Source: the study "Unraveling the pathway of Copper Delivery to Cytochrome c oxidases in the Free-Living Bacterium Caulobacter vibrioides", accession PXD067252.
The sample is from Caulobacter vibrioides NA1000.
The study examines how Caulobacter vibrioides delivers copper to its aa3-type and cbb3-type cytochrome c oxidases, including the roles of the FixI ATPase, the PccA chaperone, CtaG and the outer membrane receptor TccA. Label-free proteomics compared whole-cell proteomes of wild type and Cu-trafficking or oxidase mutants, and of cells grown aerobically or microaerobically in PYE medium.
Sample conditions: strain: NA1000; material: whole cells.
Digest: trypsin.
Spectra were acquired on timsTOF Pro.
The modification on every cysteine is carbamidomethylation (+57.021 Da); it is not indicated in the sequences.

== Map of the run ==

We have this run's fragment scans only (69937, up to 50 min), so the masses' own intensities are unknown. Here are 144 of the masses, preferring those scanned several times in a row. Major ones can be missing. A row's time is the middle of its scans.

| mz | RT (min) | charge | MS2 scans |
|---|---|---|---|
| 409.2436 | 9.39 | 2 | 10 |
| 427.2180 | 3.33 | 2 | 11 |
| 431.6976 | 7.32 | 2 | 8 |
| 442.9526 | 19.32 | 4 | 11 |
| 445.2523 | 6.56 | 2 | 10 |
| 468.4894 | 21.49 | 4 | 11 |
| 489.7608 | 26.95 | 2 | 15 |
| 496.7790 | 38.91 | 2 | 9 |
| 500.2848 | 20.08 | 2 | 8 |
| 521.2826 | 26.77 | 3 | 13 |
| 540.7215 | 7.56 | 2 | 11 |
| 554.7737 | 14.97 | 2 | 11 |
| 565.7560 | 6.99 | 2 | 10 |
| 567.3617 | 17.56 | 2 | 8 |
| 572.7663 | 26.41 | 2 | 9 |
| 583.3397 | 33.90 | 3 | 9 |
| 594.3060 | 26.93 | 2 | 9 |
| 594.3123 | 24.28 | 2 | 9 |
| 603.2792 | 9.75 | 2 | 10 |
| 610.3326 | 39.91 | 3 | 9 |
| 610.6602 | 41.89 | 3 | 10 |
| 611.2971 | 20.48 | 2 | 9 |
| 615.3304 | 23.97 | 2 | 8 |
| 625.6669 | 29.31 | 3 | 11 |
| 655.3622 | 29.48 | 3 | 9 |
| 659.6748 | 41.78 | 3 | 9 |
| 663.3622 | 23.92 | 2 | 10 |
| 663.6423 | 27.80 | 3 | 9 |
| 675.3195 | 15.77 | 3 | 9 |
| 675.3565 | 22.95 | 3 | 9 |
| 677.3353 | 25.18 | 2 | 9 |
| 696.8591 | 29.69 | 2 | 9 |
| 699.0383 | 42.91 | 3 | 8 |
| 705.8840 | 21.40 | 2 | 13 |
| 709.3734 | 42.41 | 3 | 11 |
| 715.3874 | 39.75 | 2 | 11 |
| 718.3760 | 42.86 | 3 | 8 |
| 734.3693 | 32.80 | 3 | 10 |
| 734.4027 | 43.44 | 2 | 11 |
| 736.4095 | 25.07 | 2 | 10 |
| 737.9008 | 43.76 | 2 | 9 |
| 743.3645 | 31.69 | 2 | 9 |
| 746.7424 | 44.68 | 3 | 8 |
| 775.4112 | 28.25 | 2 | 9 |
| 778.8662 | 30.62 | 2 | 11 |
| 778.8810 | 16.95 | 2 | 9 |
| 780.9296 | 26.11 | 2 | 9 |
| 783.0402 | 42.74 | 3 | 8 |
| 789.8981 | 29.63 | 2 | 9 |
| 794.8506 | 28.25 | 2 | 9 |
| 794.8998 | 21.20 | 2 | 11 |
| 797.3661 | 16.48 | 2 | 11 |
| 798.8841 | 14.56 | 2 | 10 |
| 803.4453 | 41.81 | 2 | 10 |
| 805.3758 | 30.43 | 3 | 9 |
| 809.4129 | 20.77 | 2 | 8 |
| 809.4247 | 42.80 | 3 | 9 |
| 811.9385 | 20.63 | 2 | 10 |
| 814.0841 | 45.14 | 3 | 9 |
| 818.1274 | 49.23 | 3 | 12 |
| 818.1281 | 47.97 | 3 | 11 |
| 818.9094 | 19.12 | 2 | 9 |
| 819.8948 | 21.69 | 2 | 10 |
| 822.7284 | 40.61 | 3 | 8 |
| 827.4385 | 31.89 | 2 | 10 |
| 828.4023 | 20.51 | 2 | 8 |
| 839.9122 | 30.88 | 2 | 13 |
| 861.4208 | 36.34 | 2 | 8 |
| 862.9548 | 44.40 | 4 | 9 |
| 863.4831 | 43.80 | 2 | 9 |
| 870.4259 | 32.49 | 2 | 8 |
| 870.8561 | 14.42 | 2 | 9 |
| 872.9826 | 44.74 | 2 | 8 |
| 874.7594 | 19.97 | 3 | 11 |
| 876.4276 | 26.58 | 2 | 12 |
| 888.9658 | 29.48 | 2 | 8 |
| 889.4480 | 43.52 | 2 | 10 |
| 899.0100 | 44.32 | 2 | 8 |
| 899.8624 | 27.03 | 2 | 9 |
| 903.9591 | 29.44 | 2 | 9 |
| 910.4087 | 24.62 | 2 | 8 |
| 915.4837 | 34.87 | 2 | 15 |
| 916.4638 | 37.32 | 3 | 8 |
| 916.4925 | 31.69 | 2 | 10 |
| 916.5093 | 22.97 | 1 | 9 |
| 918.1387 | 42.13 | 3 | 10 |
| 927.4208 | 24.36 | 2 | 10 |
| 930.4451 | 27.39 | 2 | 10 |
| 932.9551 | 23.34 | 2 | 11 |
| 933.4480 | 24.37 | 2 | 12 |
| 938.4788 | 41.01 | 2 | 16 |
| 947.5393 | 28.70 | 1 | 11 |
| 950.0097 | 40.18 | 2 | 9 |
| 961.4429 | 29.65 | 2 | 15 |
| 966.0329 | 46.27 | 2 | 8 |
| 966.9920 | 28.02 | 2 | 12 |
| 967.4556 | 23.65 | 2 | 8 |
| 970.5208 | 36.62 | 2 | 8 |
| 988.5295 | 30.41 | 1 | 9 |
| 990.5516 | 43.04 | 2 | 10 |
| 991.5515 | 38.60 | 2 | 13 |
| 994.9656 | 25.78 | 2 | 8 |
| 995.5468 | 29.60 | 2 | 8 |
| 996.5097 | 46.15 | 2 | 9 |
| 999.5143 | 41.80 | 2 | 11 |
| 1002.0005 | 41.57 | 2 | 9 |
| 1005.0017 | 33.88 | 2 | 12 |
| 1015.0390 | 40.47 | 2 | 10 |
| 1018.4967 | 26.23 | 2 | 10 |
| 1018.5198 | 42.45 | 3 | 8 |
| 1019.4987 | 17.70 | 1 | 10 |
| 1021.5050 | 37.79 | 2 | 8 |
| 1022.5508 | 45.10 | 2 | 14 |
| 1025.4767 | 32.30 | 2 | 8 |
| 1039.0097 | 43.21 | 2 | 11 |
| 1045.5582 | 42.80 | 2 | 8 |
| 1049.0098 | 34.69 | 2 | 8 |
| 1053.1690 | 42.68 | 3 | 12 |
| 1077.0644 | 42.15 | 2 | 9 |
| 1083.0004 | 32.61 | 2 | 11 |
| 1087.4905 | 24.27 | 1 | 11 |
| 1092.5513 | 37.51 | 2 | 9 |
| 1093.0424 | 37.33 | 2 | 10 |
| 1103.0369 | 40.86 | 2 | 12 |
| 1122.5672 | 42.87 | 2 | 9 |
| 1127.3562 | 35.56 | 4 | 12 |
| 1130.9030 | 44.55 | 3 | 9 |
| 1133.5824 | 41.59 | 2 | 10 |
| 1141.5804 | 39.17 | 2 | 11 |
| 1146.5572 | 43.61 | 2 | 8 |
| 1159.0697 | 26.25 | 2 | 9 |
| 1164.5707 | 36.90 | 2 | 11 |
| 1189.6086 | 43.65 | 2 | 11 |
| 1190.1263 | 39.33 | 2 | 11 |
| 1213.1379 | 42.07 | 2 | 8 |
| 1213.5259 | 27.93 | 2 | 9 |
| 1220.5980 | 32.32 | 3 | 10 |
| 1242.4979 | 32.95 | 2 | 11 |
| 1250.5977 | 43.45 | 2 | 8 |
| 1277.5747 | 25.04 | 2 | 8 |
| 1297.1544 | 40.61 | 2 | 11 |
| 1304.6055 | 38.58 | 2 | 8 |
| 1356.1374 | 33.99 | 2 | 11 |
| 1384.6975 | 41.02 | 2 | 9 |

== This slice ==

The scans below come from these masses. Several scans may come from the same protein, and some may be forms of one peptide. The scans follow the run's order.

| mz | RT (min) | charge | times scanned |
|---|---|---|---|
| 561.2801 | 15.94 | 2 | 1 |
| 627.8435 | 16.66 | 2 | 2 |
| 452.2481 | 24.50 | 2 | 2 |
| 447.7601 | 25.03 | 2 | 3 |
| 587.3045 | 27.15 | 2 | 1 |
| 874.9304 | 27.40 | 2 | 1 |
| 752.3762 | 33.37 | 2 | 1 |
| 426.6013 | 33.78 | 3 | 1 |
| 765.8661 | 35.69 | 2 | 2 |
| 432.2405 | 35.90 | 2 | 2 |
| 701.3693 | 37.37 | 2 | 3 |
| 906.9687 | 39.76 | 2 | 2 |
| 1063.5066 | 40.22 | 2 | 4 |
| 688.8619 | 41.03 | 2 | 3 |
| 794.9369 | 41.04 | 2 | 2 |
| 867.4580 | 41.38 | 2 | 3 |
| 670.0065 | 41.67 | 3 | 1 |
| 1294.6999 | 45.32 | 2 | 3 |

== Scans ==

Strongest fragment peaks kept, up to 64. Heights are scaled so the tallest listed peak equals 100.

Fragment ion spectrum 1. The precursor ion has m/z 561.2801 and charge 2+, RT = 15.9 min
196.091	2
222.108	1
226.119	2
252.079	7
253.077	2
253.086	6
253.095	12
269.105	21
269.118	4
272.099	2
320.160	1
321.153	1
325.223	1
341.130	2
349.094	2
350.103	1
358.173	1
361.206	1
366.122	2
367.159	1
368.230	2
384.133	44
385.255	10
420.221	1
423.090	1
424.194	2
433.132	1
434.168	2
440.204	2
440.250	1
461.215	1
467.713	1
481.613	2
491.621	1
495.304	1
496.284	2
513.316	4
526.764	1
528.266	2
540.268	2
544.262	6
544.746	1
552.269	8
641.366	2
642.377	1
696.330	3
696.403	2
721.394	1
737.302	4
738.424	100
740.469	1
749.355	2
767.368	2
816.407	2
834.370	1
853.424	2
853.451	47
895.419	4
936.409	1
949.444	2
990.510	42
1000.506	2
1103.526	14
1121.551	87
Labelled peaks:
  385.255 y3 +PIR
  513.316 y4 +Q
  641.366 y5 +Q
  738.424 y6 +P
  853.451 y7 +D
  990.510 y8 +H
  269.105 b2 +MH
  384.133 b3 +D
  737.302 b6 +PQQ
  368.230 y3-NH3
  495.304 y4-H2O
  496.284 y4-NH3
  721.394 y6-NH3
  361.206 y6-NH3^2
  366.122 b3-H2O
  552.269 prec-H2O^2
  1121.551 prec
  226.119 internal PQ
Best hit: MHDPQQPIR - near certain, 99%
From: Ribonuclease BN (CCNA_01916, A0A0H3CAM7)

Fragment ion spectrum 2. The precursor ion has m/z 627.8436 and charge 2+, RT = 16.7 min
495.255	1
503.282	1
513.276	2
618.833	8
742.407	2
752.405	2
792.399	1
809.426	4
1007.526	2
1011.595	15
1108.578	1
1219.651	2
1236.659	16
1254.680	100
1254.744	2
Labelled peaks:
  503.282 y5
  742.407 y8 +PAA
  1011.595 y10 +LR
  513.276 b4
  752.405 b7 +PAA
  809.426 b8 +G
  1007.526 b10 +PT
  1108.578 b11 +T
  792.399 b8-NH3
  618.833 prec-H2O^2
  1254.680 prec
  495.255 internal PAAGPT
Best hit: QDLRPAAGPTTK - near certain, 99%
From: Beta-barrel assembly machine (BAM) protein BamB (bamB, A0A0H3C8T6)

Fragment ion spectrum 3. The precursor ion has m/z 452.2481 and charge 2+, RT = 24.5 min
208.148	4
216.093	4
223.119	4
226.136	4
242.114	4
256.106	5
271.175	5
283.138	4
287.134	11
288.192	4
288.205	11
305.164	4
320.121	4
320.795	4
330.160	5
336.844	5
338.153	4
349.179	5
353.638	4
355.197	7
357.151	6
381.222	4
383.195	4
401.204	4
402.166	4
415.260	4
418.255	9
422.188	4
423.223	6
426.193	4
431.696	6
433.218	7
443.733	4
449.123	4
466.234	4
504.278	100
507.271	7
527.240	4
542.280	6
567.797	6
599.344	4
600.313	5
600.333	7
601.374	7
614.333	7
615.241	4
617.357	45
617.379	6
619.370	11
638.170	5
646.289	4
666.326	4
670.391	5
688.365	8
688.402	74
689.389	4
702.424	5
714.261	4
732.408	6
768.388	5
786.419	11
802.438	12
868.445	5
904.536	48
Labelled peaks:
  288.205 y2 +IR
  504.278 y4 +SE
  617.357 y5 +L
  688.402 y6 +A
  802.438 y7 +N
  287.134 b3 +TNA
  271.175 y2-NH3
  599.344 y5-H2O
  600.333 y5-NH3
  670.391 y6-H2O
  383.195 b4-NH3
  443.733 prec-NH3^2
  401.204 internal ALSE
Best hit: TNALSEIR - near certain, 99%
From: Beta-barrel assembly machine (BAM) protein BamB (bamB, A0A0H3C8T6)

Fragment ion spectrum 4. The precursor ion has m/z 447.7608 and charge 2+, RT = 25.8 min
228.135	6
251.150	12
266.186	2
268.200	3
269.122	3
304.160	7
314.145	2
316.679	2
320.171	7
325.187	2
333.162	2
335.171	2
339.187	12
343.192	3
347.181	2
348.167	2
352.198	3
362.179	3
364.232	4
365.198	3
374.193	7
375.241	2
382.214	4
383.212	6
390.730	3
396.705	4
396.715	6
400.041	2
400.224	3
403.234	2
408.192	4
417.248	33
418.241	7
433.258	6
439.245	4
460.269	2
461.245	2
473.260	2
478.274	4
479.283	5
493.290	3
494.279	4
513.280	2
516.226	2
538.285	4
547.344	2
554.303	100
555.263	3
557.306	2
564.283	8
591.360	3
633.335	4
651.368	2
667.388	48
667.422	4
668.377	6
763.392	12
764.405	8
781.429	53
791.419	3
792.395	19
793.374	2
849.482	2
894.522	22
Labelled peaks:
  417.248 y3 +EIR
  667.388 y5 +HL
  781.429 y6 +N
  228.135 b2 +IN
  365.198 b3 +H
  478.274 b4 +L
  304.160 b5^2 +E
  400.224 y3-NH3
  325.187 y5-H2O^2
  764.405 y6-NH3
  382.214 y6-H2O^2
  347.181 b3-H2O
  348.167 b3-NH3
  460.269 b4-H2O
  461.245 b4-NH3
  352.198 b6-NH3^2
  439.245 prec-NH3^2
Best hit: INHLEIR - very likely, 90%
From: UPF0324 membrane protein CC_0425 (CC_0425, Q9AB09)

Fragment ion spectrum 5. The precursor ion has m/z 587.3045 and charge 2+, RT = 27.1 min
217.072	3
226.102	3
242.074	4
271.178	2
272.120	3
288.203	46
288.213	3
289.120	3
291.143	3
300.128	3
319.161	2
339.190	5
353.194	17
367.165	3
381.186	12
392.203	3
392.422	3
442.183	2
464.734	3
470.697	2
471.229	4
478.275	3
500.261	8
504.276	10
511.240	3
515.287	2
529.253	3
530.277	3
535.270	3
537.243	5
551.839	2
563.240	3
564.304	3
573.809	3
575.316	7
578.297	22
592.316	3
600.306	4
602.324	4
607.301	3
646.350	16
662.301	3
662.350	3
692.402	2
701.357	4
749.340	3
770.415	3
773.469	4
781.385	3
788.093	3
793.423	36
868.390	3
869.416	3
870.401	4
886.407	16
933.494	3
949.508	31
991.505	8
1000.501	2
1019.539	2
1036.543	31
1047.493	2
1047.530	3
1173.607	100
Labelled peaks:
  288.203 y2 +LR
  504.276 y4 +TD
  575.316 y5 +A
  646.350 y6 +A
  793.423 y7 +F
  949.508 y9 +GV
  1036.543 y10 +S
  381.186 b4
  886.407 b9
  271.178 y2-NH3
  291.143 b6-H2O^2
  868.390 b9-H2O
  353.194 a4
  578.297 prec-H2O^2
  1173.607 prec
Best hit: HSGVFAATDLR - near certain, 99%
From: Beta-barrel assembly machine (BAM) protein BamB (bamB, A0A0H3C8T6)

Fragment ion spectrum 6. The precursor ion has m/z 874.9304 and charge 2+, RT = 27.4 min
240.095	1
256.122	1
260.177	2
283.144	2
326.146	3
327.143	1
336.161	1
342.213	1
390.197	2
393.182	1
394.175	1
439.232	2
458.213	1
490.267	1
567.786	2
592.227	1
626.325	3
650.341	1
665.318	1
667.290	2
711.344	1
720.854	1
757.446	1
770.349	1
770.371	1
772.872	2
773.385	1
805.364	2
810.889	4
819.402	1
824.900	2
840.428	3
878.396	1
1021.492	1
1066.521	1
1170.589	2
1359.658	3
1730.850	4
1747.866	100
Labelled peaks:
  390.197 y4
  626.325 y6 +HV
  439.232 b5
  665.318 b7 +PE
  772.872 b15^2
  1066.521 y10-NH3
  1747.866 prec
Best hit: LPGGNPEQSIEHVDAGK selected as M+1 - toss-up, 55%; or LPGGNPEQ(deam)SIEHVDAGK - long shot, 5%
From: Beta-barrel assembly machine (BAM) protein BamB (bamB, A0A0H3C8T6), if the peptide is right

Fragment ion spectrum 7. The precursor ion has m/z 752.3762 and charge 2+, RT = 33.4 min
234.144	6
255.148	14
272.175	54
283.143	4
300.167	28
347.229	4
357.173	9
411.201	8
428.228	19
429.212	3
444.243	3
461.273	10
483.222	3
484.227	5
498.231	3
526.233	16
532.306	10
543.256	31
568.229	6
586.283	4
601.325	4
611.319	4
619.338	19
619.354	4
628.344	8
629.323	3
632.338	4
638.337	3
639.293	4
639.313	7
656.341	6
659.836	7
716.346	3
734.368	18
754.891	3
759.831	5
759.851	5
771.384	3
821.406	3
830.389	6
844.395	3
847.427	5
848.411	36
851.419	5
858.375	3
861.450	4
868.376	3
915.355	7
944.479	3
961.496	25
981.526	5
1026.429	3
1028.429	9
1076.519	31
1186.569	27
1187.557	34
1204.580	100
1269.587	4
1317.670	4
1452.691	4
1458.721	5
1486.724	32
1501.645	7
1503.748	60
Labelled peaks:
  234.144 y2 +SK
  347.229 y3 +L
  461.273 y4 +N
  532.306 y5 +A
  619.338 y6 +S
  734.368 y7 +D
  848.411 y8 +N
  961.496 y9 +L
  1076.519 y10 +D
  1204.580 y11 +Q
  1317.670 y12 +I
  300.167 b2 +WI
  428.228 b3 +Q
  543.256 b4 +D
  656.341 b5 +L
  444.243 y4-NH3
  601.325 y6-H2O
  830.389 y8-H2O
  944.479 y9-NH3
  1186.569 y11-H2O
  1187.557 y11-NH3
  411.201 b3-NH3
  526.233 b4-NH3
  638.337 b5-H2O
  639.313 b5-NH3
  868.376 b7-NH3
  272.175 a2
  628.344 a5
  1503.748 prec
Best hit: WIQDLNDSANLSK - near certain, 99%
From: Beta-barrel assembly machine (BAM) protein BamB (bamB, A0A0H3C8T6)

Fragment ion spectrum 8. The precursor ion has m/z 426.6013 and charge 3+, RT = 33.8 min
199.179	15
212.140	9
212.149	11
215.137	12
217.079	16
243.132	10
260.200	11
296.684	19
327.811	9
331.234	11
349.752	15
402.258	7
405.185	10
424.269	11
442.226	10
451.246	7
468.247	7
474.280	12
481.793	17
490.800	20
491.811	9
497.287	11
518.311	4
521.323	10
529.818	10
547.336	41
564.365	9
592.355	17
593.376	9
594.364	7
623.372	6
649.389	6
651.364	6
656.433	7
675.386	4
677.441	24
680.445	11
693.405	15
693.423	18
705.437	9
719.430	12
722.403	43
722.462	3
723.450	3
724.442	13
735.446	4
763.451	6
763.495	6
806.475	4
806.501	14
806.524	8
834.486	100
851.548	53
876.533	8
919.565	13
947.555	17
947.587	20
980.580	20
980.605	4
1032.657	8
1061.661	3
Labelled peaks:
  260.200 y2 +LK
  331.234 y3 +A
  851.548 y8
  980.580 y9 +E
  490.800 y9^2
  547.336 y10^2 +L
  834.486 b8
  947.555 b9 +I
  474.280 b9^2
  680.445 y6-NH3
  481.793 y9-H2O^2
  719.430 b7-H2O
Best hit: ALLEGPRPIALK - very likely, 95%
From: Ribonuclease BN (CCNA_01916, A0A0H3CAM7)

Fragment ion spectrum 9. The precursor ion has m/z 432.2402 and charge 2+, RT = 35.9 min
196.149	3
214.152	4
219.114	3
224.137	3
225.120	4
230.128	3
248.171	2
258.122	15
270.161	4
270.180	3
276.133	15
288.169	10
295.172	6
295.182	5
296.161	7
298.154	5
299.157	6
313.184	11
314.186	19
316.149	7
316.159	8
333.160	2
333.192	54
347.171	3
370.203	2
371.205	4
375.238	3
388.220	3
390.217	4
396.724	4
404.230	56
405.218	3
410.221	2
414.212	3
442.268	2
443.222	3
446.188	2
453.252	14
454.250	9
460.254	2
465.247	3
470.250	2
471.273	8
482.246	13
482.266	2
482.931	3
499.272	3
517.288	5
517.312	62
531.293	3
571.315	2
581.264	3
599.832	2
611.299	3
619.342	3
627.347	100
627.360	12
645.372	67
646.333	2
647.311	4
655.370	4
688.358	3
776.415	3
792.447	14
Labelled peaks:
  333.192 y2 +WK
  404.230 y3 +A
  517.312 y4 +I
  645.372 y5 +Q
  792.447 y6 +F
  396.724 y6^2
  219.114 b2 +AF
  347.171 b3 +Q
  460.254 b4 +I
  531.293 b5 +A
  443.222 b4-NH3
  230.128 internal AW-CO
  258.122 internal AW
  276.133 internal FQ
  313.184 internal QIA
  371.205 internal IAW
Best hit: AFQIAWK - near certain, 99%
From: Beta-barrel assembly machine (BAM) protein BamB (bamB, A0A0H3C8T6)

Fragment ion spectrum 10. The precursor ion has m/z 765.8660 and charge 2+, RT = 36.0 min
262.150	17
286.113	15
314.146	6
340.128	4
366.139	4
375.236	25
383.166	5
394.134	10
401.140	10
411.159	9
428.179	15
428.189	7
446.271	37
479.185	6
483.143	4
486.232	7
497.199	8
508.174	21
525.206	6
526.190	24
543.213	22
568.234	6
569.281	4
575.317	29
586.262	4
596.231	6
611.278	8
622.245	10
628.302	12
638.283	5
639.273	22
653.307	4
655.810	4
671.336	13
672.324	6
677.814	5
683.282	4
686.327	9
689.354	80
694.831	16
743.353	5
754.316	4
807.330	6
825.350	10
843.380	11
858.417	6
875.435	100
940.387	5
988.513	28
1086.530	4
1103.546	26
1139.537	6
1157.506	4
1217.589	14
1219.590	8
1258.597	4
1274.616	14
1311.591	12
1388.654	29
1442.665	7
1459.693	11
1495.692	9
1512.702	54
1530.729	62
Labelled peaks:
  262.150 y2 +SR
  375.236 y3 +L
  446.271 y4 +A
  575.317 y5 +E
  689.354 y6 +N
  875.435 y7 +W
  988.513 y8 +L
  1103.546 y9 +D
  1217.589 y10 +N
  1274.616 y11 +G
  1388.654 y12 +N
  694.831 y12^2
  1459.693 y13 +A
  314.146 b4
  428.189 b5 +N
  543.213 b6 +D
  672.324 y6-NH3
  858.417 y7-NH3
  1086.530 y9-NH3
  1442.665 y13-NH3
  411.159 b5-NH3
  525.206 b6-H2O
  526.190 b6-NH3
  638.283 b7-H2O
  639.273 b7-NH3
  825.350 b8-NH3
  1530.729 prec
  286.113 internal NGN
  401.140 internal NGND
Best hit: AANGNDLWNEALSR - near certain, 99%
From: Beta-barrel assembly machine (BAM) protein BamB (bamB, A0A0H3C8T6)

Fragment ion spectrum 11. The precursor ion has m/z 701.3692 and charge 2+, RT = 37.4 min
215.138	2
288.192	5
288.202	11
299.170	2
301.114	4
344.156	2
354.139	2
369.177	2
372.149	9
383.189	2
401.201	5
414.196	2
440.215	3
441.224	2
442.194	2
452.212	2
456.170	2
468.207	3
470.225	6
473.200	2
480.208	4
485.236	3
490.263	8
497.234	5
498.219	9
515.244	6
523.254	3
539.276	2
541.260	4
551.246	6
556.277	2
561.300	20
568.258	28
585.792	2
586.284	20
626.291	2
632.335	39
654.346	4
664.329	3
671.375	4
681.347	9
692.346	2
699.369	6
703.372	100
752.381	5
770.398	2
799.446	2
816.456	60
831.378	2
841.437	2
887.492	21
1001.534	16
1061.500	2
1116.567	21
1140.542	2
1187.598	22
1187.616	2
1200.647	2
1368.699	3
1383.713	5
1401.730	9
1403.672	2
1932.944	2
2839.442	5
Labelled peaks:
  288.202 y2 +LR
  490.263 y4 +SD
  561.300 y5 +A
  632.335 y6 +A
  703.372 y7 +A
  816.456 y8 +I
  887.492 y9 +A
  1001.534 y10 +N
  1116.567 y11 +D
  1187.598 y12 +A
  215.138 b2 +TL
  401.201 b4 +AD
  515.244 b5 +N
  586.284 b6 +A
  699.369 b7 +I
  770.398 b8 +A
  841.437 b9 +A
  585.792 y12-NH3^2
  383.189 b4-H2O
  497.234 b5-H2O
  498.219 b5-NH3
  681.347 b7-H2O
  752.381 b8-H2O
  671.375 a7
  1401.730 prec
  299.170 internal NAI
  301.114 internal ADN
  372.149 internal ADNA
  414.196 internal LADN
Best hit: TLADNAIAAASDLR - near certain, 99%
From: DUF2170 domain-containing protein (CCNA_02448, A0A0H3C934)

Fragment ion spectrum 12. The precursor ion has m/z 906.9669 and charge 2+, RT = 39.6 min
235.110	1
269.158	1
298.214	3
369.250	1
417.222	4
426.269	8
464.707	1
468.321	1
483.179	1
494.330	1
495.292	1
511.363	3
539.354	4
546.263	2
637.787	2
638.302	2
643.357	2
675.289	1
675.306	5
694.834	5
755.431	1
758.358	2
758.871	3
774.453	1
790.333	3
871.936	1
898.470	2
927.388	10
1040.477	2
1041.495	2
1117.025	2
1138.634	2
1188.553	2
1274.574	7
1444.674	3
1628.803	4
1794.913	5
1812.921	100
Labelled peaks:
  417.222 y3 +NQR
  546.263 y4 +E
  675.306 y5 +E
  790.333 y6 +D
  927.388 y7 +H
  1040.477 y8 +I
  1274.574 y10 +SF
  637.787 y10^2
  1444.674 y12 +GL
  758.358 y13^2 +A
  1628.803 y14 +L
  298.214 b3 +ALL
  369.250 b4 +A
  426.269 b5 +G
  539.354 b6 +L
  1138.634 b11
  755.431 b8-H2O
  511.363 a6
  1812.921 prec
Best hit: ALLAGLSFIHDEENQR - near certain, 99%
From: Ribonuclease BN (CCNA_01916, A0A0H3CAM7)

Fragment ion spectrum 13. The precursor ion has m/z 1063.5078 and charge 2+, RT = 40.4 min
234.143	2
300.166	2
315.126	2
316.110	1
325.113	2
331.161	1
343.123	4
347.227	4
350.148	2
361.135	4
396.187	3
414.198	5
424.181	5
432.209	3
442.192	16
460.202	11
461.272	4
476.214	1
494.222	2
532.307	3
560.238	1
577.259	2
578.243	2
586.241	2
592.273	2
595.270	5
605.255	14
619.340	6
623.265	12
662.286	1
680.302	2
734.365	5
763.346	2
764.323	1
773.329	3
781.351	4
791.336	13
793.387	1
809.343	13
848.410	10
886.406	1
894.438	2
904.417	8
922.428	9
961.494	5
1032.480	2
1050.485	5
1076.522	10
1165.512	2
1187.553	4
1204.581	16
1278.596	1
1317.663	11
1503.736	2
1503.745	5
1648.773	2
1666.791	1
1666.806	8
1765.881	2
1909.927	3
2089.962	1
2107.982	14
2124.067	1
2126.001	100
Relative to scan 7, this peptide measures about 622.26 Da heavier. Recurring here: that scan's y5, y6, y7, y8, y9, y10, y11 and y12. Shifted by that mass: that scan's b2 to 922.428 (b8 here), b3 to 1050.485 (b9 here), b4 to 1165.512 (b10 here), b5 to 1278.596 (b11 here).
Labelled peaks:
  234.143 y2 +SK
  347.227 y3 +L
  461.272 y4 +N
  532.307 y5 +A
  619.340 y6 +S
  734.365 y7 +D
  848.410 y8 +N
  961.494 y9 +L
  1076.522 y10 +D
  1204.581 y11 +Q
  1317.663 y12 +I
  1503.745 y13 +W
  1666.806 y14 +Y
  1765.881 y15 +V
  1909.927 y17 +GS
  361.135 b4
  460.202 b5 +V
  623.265 b6 +Y
  809.343 b7 +W
  922.428 b8 +I
  1050.485 b9 +Q
  1165.512 b10 +D
  1278.596 b11 +L
  1187.553 y11-NH3
  343.123 b4-H2O
  442.192 b5-H2O
  605.255 b6-H2O
  791.336 b7-H2O
  904.417 b8-H2O
  1032.480 b9-H2O
  432.209 a5
  595.270 a6
  781.351 a7
  894.438 a8
  2126.001 prec
  331.161 internal SGSV
  350.148 internal YW
Best hit: ESGSVYWIQDLNDSANLSK - near certain, 99%
From: Beta-barrel assembly machine (BAM) protein BamB (bamB, A0A0H3C8T6)

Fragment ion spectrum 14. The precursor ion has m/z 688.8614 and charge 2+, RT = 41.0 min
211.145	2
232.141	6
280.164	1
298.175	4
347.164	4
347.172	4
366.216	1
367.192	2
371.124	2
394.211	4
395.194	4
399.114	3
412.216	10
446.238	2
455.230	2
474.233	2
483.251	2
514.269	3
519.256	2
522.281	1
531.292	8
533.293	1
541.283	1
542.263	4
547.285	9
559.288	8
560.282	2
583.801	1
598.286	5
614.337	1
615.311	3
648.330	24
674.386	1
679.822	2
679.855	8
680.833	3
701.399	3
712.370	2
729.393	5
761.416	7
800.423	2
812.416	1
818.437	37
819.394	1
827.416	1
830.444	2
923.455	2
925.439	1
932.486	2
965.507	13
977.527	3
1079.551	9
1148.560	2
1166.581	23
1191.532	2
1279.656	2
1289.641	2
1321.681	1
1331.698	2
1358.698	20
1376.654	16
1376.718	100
Labelled peaks:
  232.141 y2 +GR
  347.164 y3 +D
  446.238 y4 +V
  547.285 y5 +T
  648.330 y6 +T
  761.416 y7 +I
  818.437 y8 +G
  965.507 y9 +F
  483.251 y9^2
  1079.551 y10 +N
  1166.581 y11 +S
  583.801 y11^2
  1279.656 y12 +L
  211.145 b2 +PL
  298.175 b3 +S
  412.216 b4 +N
  559.288 b5 +F
  729.393 b7 +GI
  830.444 b8 +T
  800.423 y8-H2O
  1148.560 y11-H2O
  280.164 b3-H2O
  394.211 b4-H2O
  395.194 b4-NH3
  541.283 b5-H2O
  542.263 b5-NH3
  712.370 b7-NH3
  531.292 a5
  701.399 a7
  679.855 prec-H2O^2
  1376.718 prec
Best hit: PLSNFGITTVDGR - near certain, 99%
From: DUF2170 domain-containing protein (CCNA_02448, A0A0H3C934)

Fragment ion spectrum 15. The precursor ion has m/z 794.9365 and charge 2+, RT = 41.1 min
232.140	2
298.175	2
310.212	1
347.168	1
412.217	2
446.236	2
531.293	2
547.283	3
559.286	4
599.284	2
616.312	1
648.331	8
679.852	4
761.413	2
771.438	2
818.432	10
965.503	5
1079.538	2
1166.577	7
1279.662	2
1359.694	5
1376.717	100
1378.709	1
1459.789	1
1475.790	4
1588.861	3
Relative to scan 14, this peptide measures about 212.15 Da heavier. Recurring here: that scan's y5, y6, y7, y8, y9, y10, y11 and y12. Moved by the same mass: scan 14's b5 to 771.438 (b7 here).
Labelled peaks:
  232.140 y2 +GR
  347.168 y3 +D
  446.236 y4 +V
  547.283 y5 +T
  648.331 y6 +T
  761.413 y7 +I
  818.432 y8 +G
  965.503 y9 +F
  1079.538 y10 +N
  1166.577 y11 +S
  1279.662 y12 +L
  1376.717 y13 +P
  1475.790 y14 +V
  310.212 b3 +IVP
  771.438 b7
  1359.694 y13-NH3
  679.852 y13-H2O^2
  1588.861 prec
  298.175 internal PLS
  412.217 internal PLSN
  559.286 internal PLSNF
  616.312 internal PLSNFG
Best hit: IVPLSNFGITTVDGR - near certain, 99%
From: DUF2170 domain-containing protein (CCNA_02448, A0A0H3C934)

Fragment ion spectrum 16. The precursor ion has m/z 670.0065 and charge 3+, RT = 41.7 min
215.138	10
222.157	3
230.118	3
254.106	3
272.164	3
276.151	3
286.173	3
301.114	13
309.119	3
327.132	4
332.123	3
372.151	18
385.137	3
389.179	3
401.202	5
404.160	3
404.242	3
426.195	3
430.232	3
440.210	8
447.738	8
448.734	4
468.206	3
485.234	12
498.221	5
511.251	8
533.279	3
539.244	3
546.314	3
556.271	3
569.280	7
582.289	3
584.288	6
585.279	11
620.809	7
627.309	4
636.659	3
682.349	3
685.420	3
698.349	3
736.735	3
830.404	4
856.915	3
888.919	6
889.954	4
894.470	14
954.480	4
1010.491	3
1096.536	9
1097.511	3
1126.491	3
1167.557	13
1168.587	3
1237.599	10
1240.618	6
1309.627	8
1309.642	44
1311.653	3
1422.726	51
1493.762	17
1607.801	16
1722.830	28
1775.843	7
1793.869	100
Against scan 11, the neutral mass is about 606.27 Da heavier. Recurring here: scan 11's b2 and b4. Moved by the same mass: scan 11's y2 to 894.470 (y7 here), y4 to 1096.536 (y9 here), y5 to 1167.557 (y10 here), y7 to 1309.642 (y12 here), y8 to 1422.726 (y13 here).
Labelled peaks:
  276.151 y2 +EK
  894.470 y7
  447.738 y7^2
  1096.536 y9 +SD
  1167.557 y10 +A
  584.288 y10^2
  1309.642 y12 +AA
  1422.726 y13 +I
  1493.762 y14 +A
  1607.801 y15 +N
  1722.830 y16 +D
  1793.869 y17 +A
  215.138 b2 +TL
  286.173 b3 +A
  401.202 b4 +D
  1775.843 y17-H2O
  888.919 y17-NH3^2
  498.221 b5-NH3
  682.349 b7-NH3
  1097.511 b12-NH3
  301.114 internal ADN
  372.151 internal ADNA
Best hit: TLADNAIAAASDLRDSFEK - near certain, 99%
From: DUF2170 domain-containing protein (CCNA_02448, A0A0H3C934)

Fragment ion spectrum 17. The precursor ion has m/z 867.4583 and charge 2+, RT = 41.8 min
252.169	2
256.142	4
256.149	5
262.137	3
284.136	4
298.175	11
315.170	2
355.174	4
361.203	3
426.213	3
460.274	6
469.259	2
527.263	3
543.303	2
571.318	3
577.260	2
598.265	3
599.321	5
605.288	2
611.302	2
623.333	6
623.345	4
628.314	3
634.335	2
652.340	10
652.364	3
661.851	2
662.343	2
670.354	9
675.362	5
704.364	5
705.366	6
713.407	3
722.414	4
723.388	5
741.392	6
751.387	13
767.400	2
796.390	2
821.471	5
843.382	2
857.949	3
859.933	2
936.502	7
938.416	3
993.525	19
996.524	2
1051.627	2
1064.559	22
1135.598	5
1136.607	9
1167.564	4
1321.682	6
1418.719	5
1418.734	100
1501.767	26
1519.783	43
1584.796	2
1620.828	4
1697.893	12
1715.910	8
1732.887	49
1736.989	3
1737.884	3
Labelled peaks:
  262.137 y2 +DK
  361.203 y3 +V
  460.274 y4 +V
  623.345 y5 +Y
  722.414 y6 +V
  821.471 y7 +V
  936.502 y8 +D
  993.525 y9 +G
  1064.559 y10 +A
  1135.598 y11 +A
  1321.682 y12 +W
  1418.734 y13 +P
  1519.783 y14 +T
  1620.828 y15 +T
  599.321 b5
  670.354 b6 +A
  741.392 b7 +A
  1501.767 y14-H2O
  751.387 y14-H2O^2
  298.175 b3-H2O
  652.340 b6-H2O
  723.388 b7-H2O
  355.174 internal PWA
  426.213 internal PWAA
  598.265 internal PWAAGD
Best hit: ITTPWAAGDVVYVVDK - near certain, 99%
From: Beta-barrel assembly machine (BAM) protein BamB (bamB, A0A0H3C8T6)

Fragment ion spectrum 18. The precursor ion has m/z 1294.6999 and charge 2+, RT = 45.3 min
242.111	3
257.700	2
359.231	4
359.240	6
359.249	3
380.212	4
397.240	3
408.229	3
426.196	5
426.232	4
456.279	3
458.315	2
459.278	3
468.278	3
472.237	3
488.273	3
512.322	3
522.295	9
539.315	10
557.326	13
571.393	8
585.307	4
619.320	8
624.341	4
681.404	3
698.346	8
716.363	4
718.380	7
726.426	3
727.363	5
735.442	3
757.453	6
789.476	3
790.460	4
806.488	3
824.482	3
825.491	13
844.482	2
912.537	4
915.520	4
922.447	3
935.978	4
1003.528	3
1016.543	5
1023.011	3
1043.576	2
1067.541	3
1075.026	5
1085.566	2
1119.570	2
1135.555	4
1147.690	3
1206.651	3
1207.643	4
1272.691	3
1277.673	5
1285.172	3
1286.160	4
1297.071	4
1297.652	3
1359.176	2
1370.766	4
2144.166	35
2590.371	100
Labelled peaks:
  359.240 y3 +ALR
  458.315 y4 +V
  571.393 y5 +L
  757.453 y7 +GE
  844.482 y8 +S
  915.520 y9 +A
  1206.651 y12 +SGF
  1016.543 y21^2
  456.279 b5
  557.326 b6 +T
  824.482 b9 +PAV
  539.315 b6-H2O
  806.488 b9-H2O
Best hit: ILAASTPAVSGDTVVSGFASGELVALR - very likely, 90%
From: Beta-barrel assembly machine (BAM) protein BamB (bamB, A0A0H3C8T6)

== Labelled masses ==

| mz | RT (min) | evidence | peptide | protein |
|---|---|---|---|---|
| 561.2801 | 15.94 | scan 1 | MHDPQQPIR | Ribonuclease BN (A0A0H3CAM7) |
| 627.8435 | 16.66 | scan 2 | QDLRPAAGPTTK | bamB |
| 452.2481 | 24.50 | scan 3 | TNALSEIR | bamB |
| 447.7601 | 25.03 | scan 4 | INHLEIR | CC_0425 |
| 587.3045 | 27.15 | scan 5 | HSGVFAATDLR | bamB |
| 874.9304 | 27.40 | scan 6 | LPGGNPEQSIEHVDAGK selected as M+1 (uncertain) | bamB, if the peptide is right |
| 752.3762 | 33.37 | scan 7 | WIQDLNDSANLSK | bamB |
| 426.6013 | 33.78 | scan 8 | ALLEGPRPIALK | Ribonuclease BN (A0A0H3CAM7) |
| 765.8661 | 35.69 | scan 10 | AANGNDLWNEALSR | bamB |
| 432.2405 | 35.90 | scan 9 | AFQIAWK | bamB |
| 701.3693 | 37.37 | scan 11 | TLADNAIAAASDLR | DUF2170 domain-containing protein (A0A0H3C934) |
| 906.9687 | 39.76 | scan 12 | ALLAGLSFIHDEENQR | Ribonuclease BN (A0A0H3CAM7) |
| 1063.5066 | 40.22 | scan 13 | ESGSVYWIQDLNDSANLSK | bamB |
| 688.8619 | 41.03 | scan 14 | PLSNFGITTVDGR | DUF2170 domain-containing protein (A0A0H3C934) |
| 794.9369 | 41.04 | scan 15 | IVPLSNFGITTVDGR | DUF2170 domain-containing protein (A0A0H3C934) |
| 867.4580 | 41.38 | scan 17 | ITTPWAAGDVVYVVDK | bamB |
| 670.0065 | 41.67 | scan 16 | TLADNAIAAASDLRDSFEK | DUF2170 domain-containing protein (A0A0H3C934) |
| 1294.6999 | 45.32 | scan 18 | ILAASTPAVSGDTVVSGFASGELVALR | bamB |

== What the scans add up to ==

- Scans 1, 8 and 12: 3 peptides of Ribonuclease BN (CCNA_01916, A0A0H3CAM7). These scans cover residues 13-21, 142-157 and 310-321 of its 328 residues.
- Scans 2, 3, 5, 7, 9, 10, 13, 17 and 18: 9 peptides of Beta-barrel assembly machine (BAM) protein BamB (bamB, A0A0H3C8T6). These scans cover residues 101-107, 154-165, 265-305, 309-316, 334-344, 357-372 and 382-400 of its 476 residues. Scan 6 may belong here too.
- Scans 11, 14, 15 and 16: 4 peptides of DUF2170 domain-containing protein (CCNA_02448, A0A0H3C934). These scans cover residues 161-175 and 199-217 of its 223 residues.